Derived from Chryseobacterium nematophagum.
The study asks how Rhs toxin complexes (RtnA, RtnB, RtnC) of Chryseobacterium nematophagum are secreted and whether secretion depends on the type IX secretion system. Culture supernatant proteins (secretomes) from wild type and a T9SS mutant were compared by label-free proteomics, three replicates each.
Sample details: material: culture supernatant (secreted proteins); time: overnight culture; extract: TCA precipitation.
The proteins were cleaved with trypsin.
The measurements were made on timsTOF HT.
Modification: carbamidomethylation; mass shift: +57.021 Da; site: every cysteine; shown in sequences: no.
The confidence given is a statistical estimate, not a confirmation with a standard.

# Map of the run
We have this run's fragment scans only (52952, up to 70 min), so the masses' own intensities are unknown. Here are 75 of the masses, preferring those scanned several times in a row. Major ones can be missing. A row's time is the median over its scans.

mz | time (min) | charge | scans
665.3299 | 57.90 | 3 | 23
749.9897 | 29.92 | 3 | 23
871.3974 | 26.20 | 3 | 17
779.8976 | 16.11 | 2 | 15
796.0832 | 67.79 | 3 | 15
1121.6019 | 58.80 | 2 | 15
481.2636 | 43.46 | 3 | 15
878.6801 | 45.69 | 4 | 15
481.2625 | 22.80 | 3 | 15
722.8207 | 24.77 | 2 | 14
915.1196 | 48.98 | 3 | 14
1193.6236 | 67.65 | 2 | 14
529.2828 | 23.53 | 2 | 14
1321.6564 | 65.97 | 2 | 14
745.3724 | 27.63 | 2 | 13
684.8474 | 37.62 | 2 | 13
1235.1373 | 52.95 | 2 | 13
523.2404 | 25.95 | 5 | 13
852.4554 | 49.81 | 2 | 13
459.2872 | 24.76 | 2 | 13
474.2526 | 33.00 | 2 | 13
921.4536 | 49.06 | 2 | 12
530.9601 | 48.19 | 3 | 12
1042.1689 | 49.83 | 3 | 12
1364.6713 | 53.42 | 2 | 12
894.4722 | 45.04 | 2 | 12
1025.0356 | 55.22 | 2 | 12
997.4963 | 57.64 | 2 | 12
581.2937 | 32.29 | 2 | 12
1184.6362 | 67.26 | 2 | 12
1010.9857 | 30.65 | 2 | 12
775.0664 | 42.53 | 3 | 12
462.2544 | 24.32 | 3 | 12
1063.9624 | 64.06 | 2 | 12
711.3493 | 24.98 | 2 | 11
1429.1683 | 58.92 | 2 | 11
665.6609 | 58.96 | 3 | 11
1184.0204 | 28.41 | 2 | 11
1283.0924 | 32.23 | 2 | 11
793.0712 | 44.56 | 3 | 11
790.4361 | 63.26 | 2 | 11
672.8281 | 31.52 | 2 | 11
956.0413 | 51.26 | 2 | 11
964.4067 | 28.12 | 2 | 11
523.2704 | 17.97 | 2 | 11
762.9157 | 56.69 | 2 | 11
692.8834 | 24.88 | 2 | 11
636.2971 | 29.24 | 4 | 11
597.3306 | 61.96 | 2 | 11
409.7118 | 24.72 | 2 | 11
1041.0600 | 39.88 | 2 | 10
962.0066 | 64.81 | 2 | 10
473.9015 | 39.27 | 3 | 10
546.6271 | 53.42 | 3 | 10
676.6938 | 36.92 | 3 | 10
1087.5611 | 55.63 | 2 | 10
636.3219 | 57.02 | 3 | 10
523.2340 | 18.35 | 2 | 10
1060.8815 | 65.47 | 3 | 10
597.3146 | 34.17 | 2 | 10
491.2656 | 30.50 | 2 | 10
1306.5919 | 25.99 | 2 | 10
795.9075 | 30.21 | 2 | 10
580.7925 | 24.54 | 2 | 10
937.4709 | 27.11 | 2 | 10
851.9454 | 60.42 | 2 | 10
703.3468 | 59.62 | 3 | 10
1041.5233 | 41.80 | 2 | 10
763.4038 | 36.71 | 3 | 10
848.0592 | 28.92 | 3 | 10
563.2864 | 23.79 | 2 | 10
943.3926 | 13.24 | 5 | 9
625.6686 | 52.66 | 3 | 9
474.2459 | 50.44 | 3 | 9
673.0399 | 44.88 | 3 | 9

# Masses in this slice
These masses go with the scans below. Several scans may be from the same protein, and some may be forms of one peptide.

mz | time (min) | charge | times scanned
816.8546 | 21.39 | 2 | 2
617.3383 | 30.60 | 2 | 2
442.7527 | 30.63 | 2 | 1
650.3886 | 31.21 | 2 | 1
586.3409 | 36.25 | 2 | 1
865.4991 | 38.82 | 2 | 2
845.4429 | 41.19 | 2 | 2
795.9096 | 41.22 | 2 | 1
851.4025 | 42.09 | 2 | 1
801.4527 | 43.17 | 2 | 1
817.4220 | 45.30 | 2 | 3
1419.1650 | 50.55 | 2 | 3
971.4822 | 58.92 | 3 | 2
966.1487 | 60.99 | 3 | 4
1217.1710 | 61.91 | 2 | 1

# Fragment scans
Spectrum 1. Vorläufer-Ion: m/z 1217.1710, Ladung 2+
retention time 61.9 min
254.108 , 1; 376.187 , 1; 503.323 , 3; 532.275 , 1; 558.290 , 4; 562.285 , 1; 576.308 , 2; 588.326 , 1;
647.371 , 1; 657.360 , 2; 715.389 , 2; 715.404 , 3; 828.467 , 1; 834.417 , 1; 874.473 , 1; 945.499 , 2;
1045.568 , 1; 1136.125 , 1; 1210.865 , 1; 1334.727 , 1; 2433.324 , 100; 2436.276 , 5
Assignments: 503.323: y4; 715.404: y6; 376.187: b3; 576.308: b5; 874.473: b8; 558.290: b5-H2O; 657.360: b6-H2O
Proposed peptide: FIDVTVAQAEFLGLTIPDKDLK
P(correct): 0.90
From: 1,2-phenylacetyl-CoA epoxidase subunit A (D1632_04560, A0A3M7LD54)

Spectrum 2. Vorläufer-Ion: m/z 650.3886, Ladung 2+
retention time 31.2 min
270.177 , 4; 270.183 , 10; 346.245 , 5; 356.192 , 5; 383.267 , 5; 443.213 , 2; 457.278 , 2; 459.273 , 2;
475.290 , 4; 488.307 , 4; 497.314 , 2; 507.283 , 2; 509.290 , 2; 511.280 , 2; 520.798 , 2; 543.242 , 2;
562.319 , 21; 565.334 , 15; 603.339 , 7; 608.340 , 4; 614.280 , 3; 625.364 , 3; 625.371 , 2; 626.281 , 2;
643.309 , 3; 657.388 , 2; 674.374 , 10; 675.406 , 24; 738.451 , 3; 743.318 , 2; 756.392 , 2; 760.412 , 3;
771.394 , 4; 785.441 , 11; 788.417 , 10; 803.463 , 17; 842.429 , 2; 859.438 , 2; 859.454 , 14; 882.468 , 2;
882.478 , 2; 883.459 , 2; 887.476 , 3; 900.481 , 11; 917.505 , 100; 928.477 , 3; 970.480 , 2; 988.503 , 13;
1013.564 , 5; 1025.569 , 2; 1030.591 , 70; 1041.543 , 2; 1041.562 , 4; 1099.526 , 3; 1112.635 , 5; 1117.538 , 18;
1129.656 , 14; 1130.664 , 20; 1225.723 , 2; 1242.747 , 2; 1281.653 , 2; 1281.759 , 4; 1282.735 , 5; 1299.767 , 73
Assignments: 346.245: y3; 475.290: y4; 562.319: y5; 675.406: y6; 803.463: y7; 917.505: y8; 1030.591: y9; 1129.656: y10; 565.334: y10++; 1242.747: y11; 270.183: b3; 383.267: b4; 497.314: b5; 625.364: b6; 738.451: b7; 1025.569: b10; 457.278: y4-H2O; 657.388: y6-H2O; 785.441: y7-H2O; 900.481: y8-NH3; 1013.564: y9-NH3; 507.283: y9-NH3++; 1112.635: y10-NH3; 1225.723: y11-NH3; 608.340: b6-NH3; 1299.767: precursor; 356.192: int. INQ
Proposed peptide: GLVINQLSEAKK
P(correct): 0.99
From: Phosphoenolpyruvate carboxykinase (ATP) (pckA, A0A3M7LHN1)

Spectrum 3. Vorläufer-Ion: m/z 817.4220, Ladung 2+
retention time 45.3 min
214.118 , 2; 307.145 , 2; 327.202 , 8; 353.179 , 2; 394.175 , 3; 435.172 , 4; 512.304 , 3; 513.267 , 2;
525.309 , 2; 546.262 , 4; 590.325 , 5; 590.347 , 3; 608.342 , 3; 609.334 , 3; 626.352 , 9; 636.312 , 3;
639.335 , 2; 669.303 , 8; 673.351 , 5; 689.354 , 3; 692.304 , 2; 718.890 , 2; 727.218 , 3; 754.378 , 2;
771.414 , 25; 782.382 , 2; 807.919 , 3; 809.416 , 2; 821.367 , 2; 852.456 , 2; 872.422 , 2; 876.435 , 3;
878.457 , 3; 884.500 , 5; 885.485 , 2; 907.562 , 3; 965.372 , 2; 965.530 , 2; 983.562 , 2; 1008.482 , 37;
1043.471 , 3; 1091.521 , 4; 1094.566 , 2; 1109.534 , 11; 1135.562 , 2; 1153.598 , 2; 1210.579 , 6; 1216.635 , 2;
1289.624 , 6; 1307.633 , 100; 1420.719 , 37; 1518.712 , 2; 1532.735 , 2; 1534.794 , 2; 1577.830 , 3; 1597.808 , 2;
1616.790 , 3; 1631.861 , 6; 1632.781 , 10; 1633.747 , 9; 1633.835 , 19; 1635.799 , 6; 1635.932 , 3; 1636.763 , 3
Assignments: 307.145: y2; 394.175: y3; 669.303: y5; 782.382: y6; 1008.482: y8; 1109.534: y9; 1210.579: y10; 1307.633: y11; 1420.719: y12; 214.118: b2; 327.202: b3; 525.309: b5; 626.352: b6; 852.456: b8; 965.530: b9; 1091.521: y9-H2O; 546.262: y9-H2O++; 1289.624: y11-H2O; 608.342: b6-H2O; 609.334: b6-NH3; 1633.835: precursor; 639.335: int. PTTPEI
Proposed peptide: VNLPTTPEIFQSCK
P(correct): 0.99
From: Phosphoenolpyruvate carboxykinase (ATP) (pckA, A0A3M7LHN1)
Likely also present: IIGIDLGTTNSCVAVM(+15.99)EGKDPVVIPNAEGKR, charge 4, m/z 818.18; its peaks: 512.304: b5; 771.414: y7; 884.500: y8; 983.562: y9

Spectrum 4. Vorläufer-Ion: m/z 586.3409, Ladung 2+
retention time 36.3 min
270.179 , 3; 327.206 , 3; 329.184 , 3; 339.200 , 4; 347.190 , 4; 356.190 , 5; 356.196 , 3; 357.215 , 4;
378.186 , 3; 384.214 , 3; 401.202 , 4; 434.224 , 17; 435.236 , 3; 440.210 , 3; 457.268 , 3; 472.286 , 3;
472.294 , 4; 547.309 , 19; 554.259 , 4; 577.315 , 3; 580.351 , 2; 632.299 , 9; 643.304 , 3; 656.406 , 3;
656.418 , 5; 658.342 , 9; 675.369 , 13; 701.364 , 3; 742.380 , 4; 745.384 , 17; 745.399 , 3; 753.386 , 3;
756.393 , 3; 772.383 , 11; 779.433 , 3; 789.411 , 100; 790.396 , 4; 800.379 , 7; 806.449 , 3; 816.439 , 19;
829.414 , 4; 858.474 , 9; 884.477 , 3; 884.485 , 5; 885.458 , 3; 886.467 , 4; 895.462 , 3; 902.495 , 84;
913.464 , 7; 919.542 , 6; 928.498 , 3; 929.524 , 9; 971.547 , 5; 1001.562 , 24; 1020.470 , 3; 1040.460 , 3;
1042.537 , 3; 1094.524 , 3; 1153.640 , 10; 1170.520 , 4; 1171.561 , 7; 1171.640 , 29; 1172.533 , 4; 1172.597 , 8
Relative to scan 2, the neutral mass is about 128.10 Da lighter. Shared peaks include scan 2's b3. Moved by the same mass: scan 2's y4 to 347.190 (y3 here), y5 to 434.224 (y4 here), y6 to 547.309 (y5 here), y7 to 675.369 (y6 here), y8 to 789.411 (y7 here).
Assignments: 347.190: y3; 434.224: y4; 547.309: y5; 675.369: y6; 789.411: y7; 902.495: y8; 1001.562: y9; 270.179: b3; 329.184: y3-H2O; 658.342: y6-NH3; 772.383: y7-NH3; 884.485: y8-H2O; 356.190: int. INQ; 401.202: int. LSEA
Proposed peptide: GLVINQLSEAK
P(correct): 0.99
From: Phosphoenolpyruvate carboxykinase (ATP) (pckA, A0A3M7LHN1)

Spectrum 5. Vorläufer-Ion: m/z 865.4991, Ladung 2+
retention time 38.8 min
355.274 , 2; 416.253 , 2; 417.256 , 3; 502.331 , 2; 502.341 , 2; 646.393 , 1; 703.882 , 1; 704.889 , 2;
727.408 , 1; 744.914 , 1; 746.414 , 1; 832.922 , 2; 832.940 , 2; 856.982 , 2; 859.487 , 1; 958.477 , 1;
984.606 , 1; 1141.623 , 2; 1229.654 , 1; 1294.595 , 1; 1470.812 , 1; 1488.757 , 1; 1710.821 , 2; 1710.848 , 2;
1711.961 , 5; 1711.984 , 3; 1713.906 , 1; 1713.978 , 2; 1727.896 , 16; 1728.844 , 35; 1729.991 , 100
Assignments: 746.414: y6; 859.487: y7; 1141.623: y10; 744.914: y13++; 355.274: b3; 502.341: b4; 646.393: b6; 984.606: b9; 1470.812: b13; 727.408: b13-NH3++; 856.982: precursor-NH3++; 1729.991: precursor
Proposed peptide: KLIFSGPQLQEQTIK
P(correct): 0.90
From: Phosphoenolpyruvate carboxykinase (ATP) (pckA, A0A3M7LHN1)

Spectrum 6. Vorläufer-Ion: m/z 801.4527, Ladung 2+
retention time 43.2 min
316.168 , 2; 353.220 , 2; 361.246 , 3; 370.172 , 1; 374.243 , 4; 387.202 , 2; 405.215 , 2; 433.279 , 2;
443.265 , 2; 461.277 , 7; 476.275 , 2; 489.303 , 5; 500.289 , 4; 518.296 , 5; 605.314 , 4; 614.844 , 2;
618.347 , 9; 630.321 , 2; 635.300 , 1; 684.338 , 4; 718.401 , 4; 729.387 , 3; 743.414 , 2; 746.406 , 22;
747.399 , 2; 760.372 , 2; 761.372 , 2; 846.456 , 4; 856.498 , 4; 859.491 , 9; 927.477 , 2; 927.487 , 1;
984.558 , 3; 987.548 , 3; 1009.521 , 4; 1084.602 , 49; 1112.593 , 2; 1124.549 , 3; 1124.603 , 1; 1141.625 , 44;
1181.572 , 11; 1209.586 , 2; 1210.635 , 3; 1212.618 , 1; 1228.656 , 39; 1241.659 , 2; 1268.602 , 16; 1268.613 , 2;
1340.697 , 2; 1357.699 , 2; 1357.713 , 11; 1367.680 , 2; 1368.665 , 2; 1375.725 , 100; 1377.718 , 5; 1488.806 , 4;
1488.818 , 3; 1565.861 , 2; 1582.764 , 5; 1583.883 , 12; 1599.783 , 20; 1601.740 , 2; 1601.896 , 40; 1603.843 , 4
Compared with scan 5, this peptide measures about 128.09 Da lighter. The peaks in common include that scan's y6, y7 and y10. Shifted by that mass: scan 5's b4 to 374.243 (b3 here), b6 to 518.296 (b5 here), b9 to 856.498 (b8 here).
Assignments: 361.246: y3; 489.303: y4; 618.347: y5; 746.406: y6; 859.491: y7; 987.548: y8; 1084.602: y9; 1141.625: y10; 1228.656: y11; 1375.725: y12; 1488.806: y13; 374.243: b3; 461.277: b4; 518.296: b5; 743.414: b7; 856.498: b8; 984.558: b9; 1241.659: b11; 1124.603: y10-NH3; 1210.635: y11-H2O; 1357.713: y12-H2O; 443.265: b4-H2O; 500.289: b5-H2O; 433.279: a4; 1601.896: precursor; 370.172: int. SGPQ; 405.215: int. IFSG
Proposed peptide: LIFSGPQLQEQTIK
P(correct): 0.99
From: Phosphoenolpyruvate carboxykinase (ATP) (pckA, A0A3M7LHN1)

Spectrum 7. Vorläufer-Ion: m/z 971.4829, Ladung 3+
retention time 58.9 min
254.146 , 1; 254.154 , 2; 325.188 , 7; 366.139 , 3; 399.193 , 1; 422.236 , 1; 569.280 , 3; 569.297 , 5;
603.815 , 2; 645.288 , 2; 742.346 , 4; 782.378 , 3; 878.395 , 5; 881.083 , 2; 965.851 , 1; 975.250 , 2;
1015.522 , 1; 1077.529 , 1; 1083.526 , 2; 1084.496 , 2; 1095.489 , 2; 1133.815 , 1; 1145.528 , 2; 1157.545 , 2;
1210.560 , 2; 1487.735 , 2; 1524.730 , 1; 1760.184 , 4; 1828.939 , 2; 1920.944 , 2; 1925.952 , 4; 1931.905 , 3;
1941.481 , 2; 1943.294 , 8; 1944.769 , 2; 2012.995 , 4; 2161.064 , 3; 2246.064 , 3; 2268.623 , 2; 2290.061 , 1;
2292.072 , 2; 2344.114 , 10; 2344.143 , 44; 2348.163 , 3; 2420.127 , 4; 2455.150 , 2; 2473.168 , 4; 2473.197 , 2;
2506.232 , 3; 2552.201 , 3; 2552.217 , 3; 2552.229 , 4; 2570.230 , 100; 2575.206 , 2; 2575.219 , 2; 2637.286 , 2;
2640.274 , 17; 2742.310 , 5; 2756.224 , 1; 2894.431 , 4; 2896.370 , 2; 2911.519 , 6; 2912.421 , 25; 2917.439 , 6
Assignments: 645.288: y5; 742.346: y6; 603.815: y10++; 1925.952: y17; 2012.995: y18; 2344.143: y21; 2473.168: y22; 2570.230: y23; 2742.310: y25; 569.297: b6; 1920.944: b19; 2455.150: y22-H2O; 2506.232: y23-CH4SO; 2552.217: y23-H2O; 325.188: b4-H2O; 422.236: b5-H2O; 2912.421: precursor
Proposed peptide: GITAPEPSFSPAFGEAFLTLHPTM(+15.99)YSK
P(correct): 0.90
From: Phosphoenolpyruvate carboxykinase (ATP) (pckA, A0A3M7LHN1)

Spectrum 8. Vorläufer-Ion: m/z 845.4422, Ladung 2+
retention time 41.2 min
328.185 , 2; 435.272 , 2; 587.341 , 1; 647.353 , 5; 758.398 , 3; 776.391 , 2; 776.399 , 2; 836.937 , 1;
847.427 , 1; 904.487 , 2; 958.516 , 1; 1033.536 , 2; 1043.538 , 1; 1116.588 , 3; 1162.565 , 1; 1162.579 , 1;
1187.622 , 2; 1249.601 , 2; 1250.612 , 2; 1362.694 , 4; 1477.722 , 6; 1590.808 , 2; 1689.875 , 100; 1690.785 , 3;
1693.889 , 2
Assignments: 435.272: y3; 647.353: y5; 776.391: y6; 904.487: y7; 1033.536: y8; 1162.579: y9; 1249.601: y10; 1362.694: y11; 1477.722: y12; 1590.808: y13; 328.185: b3; 1043.538: b9; 836.937: precursor-NH3++; 1689.875: precursor; 1250.612: y10 13C
Proposed peptide: VIDLSEEKEPDIFR
P(correct): 0.99
From: Phosphoenolpyruvate carboxykinase (ATP) (pckA, A0A3M7LHN1)
Likely also present: GGVYQAGTLSGNPLAMR, charge 2, m/z 846.44; its peaks: 758.398: y7; 958.516: y9; 1116.588: y11; 1187.622: y12

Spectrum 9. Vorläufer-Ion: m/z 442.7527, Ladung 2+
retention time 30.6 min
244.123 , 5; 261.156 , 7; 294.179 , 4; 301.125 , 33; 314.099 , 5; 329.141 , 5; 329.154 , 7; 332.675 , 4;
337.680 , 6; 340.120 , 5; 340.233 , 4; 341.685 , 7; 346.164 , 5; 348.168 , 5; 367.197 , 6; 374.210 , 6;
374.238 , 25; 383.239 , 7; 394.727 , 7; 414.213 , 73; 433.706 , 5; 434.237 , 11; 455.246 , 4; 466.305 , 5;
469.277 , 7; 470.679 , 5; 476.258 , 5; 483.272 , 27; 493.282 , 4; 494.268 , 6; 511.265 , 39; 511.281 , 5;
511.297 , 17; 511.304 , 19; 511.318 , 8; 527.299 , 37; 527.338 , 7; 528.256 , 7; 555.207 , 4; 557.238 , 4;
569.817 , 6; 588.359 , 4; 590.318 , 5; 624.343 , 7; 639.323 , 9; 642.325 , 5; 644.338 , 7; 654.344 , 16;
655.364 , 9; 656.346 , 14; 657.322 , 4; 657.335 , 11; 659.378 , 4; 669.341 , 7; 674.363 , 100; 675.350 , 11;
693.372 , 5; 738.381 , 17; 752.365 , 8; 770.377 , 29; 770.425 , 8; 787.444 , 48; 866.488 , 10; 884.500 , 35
Assignments: 261.156: y2; 374.238: y3; 511.297: y4; 674.363: y5; 337.680: y5++; 787.444: y6; 374.210: b3; 511.265: b4; 624.343: b5; 738.381: b6; 494.268: y4-NH3; 657.335: y5-NH3; 770.425: y6-NH3; 483.272: a4; 434.237: precursor-NH3++; 884.500: precursor; 414.213: int. IYH; 527.299: int. IYHI; 528.256: int. YHIN
Proposed peptide: PIYHINK
P(correct): 0.99
From: Phosphoenolpyruvate carboxykinase (ATP) (pckA, A0A3M7LHN1)

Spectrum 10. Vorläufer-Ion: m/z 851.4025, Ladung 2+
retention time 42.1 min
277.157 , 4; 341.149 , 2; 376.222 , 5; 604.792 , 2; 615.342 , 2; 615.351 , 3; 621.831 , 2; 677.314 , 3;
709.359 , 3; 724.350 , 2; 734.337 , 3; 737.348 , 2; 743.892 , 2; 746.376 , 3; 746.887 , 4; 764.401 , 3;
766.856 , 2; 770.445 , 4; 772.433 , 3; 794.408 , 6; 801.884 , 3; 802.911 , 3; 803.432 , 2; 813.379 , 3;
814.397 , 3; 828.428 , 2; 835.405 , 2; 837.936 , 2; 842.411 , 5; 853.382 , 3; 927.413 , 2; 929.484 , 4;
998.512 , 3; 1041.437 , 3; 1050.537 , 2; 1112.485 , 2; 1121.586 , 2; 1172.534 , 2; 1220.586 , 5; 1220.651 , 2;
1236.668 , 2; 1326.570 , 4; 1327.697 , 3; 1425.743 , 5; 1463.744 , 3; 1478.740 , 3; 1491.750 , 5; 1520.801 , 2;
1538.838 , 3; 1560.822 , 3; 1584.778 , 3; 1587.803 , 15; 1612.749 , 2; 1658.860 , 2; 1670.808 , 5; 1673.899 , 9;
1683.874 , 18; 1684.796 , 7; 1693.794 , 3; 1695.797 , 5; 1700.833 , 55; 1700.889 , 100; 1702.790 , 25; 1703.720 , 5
Assignments: 677.314: y6; 734.337: y7; 1041.437: y9; 1112.485: y10; 1326.570: y12; 277.157: b2; 376.222: b3
Proposed peptide: IYVVDAFCGTNADTR
P(correct): 0.90
From: Phosphoenolpyruvate carboxykinase (ATP) (pckA, A0A3M7LHN1)

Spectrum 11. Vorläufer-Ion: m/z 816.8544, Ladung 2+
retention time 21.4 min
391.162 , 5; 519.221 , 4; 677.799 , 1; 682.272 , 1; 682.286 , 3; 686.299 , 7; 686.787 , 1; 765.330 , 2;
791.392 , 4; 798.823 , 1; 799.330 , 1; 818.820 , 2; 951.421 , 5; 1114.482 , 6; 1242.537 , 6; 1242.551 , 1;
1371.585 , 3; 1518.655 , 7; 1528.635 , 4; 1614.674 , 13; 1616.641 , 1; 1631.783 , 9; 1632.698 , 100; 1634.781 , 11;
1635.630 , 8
Assignments: 791.392: y7; 951.421: y8; 1114.482: y9; 1242.537: y10; 1371.585: y11; 686.299: y11++; 1518.655: y12; 391.162: b3; 519.221: b4; 682.286: b5; 1632.698: precursor
Proposed peptide: NFEQYCNTDEGKK
P(correct): 0.99
From: Phosphoenolpyruvate carboxykinase (ATP) (pckA, A0A3M7LHN1)

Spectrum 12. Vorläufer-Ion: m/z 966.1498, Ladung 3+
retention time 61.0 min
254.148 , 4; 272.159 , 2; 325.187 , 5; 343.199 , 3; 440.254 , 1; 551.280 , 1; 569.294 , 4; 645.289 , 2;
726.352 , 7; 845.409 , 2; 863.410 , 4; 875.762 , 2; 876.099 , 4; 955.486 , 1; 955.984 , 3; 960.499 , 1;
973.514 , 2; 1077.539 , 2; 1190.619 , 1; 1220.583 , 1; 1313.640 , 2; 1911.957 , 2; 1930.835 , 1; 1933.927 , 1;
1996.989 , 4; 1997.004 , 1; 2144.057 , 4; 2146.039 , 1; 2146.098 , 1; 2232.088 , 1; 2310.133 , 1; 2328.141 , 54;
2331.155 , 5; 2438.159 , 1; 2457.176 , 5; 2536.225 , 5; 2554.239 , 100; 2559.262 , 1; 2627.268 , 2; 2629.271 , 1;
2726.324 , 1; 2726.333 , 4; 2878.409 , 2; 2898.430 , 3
Relative to scan 7, this peptide measures about 16.00 Da lighter. Shared peaks include that scan's b6. Shifted by that mass: that scan's y6 to 726.352, y18 to 1996.989, y21 to 2328.141, y22 to 2457.176, y23 to 2554.239.
Assignments: 726.352: y6; 863.410: y7; 1077.539: y9; 1190.619: y10; 955.486: y17++; 1996.989: y18; 2144.057: y19; 2328.141: y21; 2457.176: y22; 2554.239: y23; 875.762: y24+++; 2726.324: y25; 272.159: b3; 343.199: b4; 440.254: b5; 569.294: b6; 2310.133: y21-H2O; 1220.583: y22-NH3++; 2536.225: y23-H2O; 254.148: b3-H2O; 325.187: b4-H2O; 551.280: b6-H2O; 645.289: int. PEPSFS; 876.099: y24+++ 13C; 955.984: y17++ 13C
Proposed peptide: GITAPEPSFSPAFGEAFLTLHPTMYSK
P(correct): 0.90
From: Phosphoenolpyruvate carboxykinase (ATP) (pckA, A0A3M7LHN1)

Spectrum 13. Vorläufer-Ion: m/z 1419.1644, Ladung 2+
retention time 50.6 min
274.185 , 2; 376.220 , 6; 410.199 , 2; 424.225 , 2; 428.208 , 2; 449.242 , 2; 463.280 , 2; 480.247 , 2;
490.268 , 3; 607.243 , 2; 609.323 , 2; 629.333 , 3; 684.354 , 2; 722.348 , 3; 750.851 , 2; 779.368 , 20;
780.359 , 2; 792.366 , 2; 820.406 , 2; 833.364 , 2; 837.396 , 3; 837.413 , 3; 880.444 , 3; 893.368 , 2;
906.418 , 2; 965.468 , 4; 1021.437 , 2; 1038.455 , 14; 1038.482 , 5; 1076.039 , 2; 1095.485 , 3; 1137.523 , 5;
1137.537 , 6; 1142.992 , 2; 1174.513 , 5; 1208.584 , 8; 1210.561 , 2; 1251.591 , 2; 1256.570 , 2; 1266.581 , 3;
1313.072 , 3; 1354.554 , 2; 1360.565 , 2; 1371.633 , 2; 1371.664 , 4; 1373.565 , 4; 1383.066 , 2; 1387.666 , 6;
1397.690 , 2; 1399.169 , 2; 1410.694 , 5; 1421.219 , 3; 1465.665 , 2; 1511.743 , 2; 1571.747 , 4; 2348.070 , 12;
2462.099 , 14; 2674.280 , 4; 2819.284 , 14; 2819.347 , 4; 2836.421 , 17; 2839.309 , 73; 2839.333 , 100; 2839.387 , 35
Assignments: 480.247: y4; 722.348: y6; 779.368: y7; 1038.455: y9; 1137.537: y10; 1266.581: y11; 2348.070: y20; 1174.513: y20++; 2462.099: y21; 1313.072: y22++; 376.220: b3; 490.268: b4; 837.413: b7; 1095.485: b9; 1208.584: b10; 1371.633: b11; 1571.747: b13; 1021.437: y9-NH3
Proposed peptide: VIYNPSYEELYQ(+0.98)AEVCVGNQGFEK
P(correct): 0.85
From: Phosphoenolpyruvate carboxykinase (ATP) (pckA, A0A3M7LHN1)

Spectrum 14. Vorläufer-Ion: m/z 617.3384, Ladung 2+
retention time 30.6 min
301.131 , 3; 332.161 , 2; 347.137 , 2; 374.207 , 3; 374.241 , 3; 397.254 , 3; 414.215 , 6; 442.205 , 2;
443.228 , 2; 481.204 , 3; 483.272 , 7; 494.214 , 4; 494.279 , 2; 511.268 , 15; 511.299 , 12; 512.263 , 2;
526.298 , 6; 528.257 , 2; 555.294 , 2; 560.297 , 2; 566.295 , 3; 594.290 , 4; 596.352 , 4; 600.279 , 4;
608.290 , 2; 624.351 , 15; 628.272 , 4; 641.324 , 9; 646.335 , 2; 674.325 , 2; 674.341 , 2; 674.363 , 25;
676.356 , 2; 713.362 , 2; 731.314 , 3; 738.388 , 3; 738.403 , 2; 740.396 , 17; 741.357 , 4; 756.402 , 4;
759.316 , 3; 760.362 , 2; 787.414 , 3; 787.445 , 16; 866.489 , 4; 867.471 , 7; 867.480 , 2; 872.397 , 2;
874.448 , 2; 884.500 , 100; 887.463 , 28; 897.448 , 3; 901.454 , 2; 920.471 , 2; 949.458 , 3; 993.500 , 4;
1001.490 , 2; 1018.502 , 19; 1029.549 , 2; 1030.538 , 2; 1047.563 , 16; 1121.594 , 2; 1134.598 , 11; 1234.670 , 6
Relative to scan 9, the neutral mass is about 349.17 Da heavier. Recurring here: scan 9's y3, y4, y5 and y6.
Assignments: 374.241: y3; 511.299: y4; 674.363: y5; 787.445: y6; 884.500: y7; 1047.563: y8; 1134.598: y9; 867.471: y7-NH3; 1030.538: y8-NH3; 332.161: b3-H2O; 301.131: int. YH; 374.207: int. YPI; 414.215: int. IYH; 511.268: int. PIYH; 528.257: int. YHIN; 624.351: int. PIYHI
Proposed peptide: VSYPIYHINK
P(correct): 0.99
From: Phosphoenolpyruvate carboxykinase (ATP) (pckA, A0A3M7LHN1)

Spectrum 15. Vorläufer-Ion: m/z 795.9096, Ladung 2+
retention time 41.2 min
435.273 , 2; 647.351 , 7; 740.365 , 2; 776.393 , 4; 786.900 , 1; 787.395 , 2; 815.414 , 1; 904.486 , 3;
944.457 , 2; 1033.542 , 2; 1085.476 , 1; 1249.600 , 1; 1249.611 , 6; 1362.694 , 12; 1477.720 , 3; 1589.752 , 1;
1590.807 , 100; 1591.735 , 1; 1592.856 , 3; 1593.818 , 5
Compared with scan 8, this peptide measures about 99.07 Da lighter. The peaks in common include that scan's y3, y5, y6, y7, y8, y10, y11 and y12. Shifted by that mass: scan 8's b9 to 944.457 (b8 here).
Assignments: 435.273: y3; 647.351: y5; 776.393: y6; 904.486: y7; 1033.542: y8; 1249.611: y10; 1362.694: y11; 1477.720: y12; 815.414: b7; 944.457: b8; 786.900: precursor-H2O++; 787.395: precursor-NH3++; 1590.807: precursor
Proposed peptide: IDLSEEKEPDIFR
P(correct): 0.99
From: Phosphoenolpyruvate carboxykinase (ATP) (pckA, A0A3M7LHN1)

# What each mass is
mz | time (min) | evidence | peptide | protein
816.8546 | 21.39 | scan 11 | NFEQYCNTDEGKK | pckA
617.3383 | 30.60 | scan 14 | VSYPIYHINK | pckA
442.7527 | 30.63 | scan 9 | PIYHINK | pckA
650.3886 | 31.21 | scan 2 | GLVINQLSEAKK | pckA
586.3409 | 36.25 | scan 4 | GLVINQLSEAK | pckA
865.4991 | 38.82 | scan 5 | KLIFSGPQLQEQTIK | pckA
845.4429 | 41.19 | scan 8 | VIDLSEEKEPDIFR | pckA
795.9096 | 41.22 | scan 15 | IDLSEEKEPDIFR | pckA
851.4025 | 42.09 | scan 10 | IYVVDAFCGTNADTR | pckA
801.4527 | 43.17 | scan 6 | LIFSGPQLQEQTIK | pckA
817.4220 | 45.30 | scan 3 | VNLPTTPEIFQSCK | pckA
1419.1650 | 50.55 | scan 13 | VIYNPSYEELYQ(+0.98)AEVCVGNQGFEK | pckA
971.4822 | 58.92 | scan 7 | GITAPEPSFSPAFGEAFLTLHPTM(+15.99)YSK | pckA
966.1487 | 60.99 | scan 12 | GITAPEPSFSPAFGEAFLTLHPTMYSK | pckA
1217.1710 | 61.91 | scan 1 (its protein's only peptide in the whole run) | FIDVTVAQAEFLGLTIPDKDLK | 1,2-phenylacetyl-CoA epoxidase subunit A (A0A3M7LD54) (rests on one peptide)

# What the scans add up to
- Scans 2, 3, 4, 5, 6, 7, 8, 9, 10, 11, 12, 13, 14 and 15: 13 peptides of Phosphoenolpyruvate carboxykinase (ATP) (pckA, A0A3M7LHN1). These scans cover residues 21-44, 86-126, 284-297, 328-337, 390-416 and 513-539 of its 539 residues.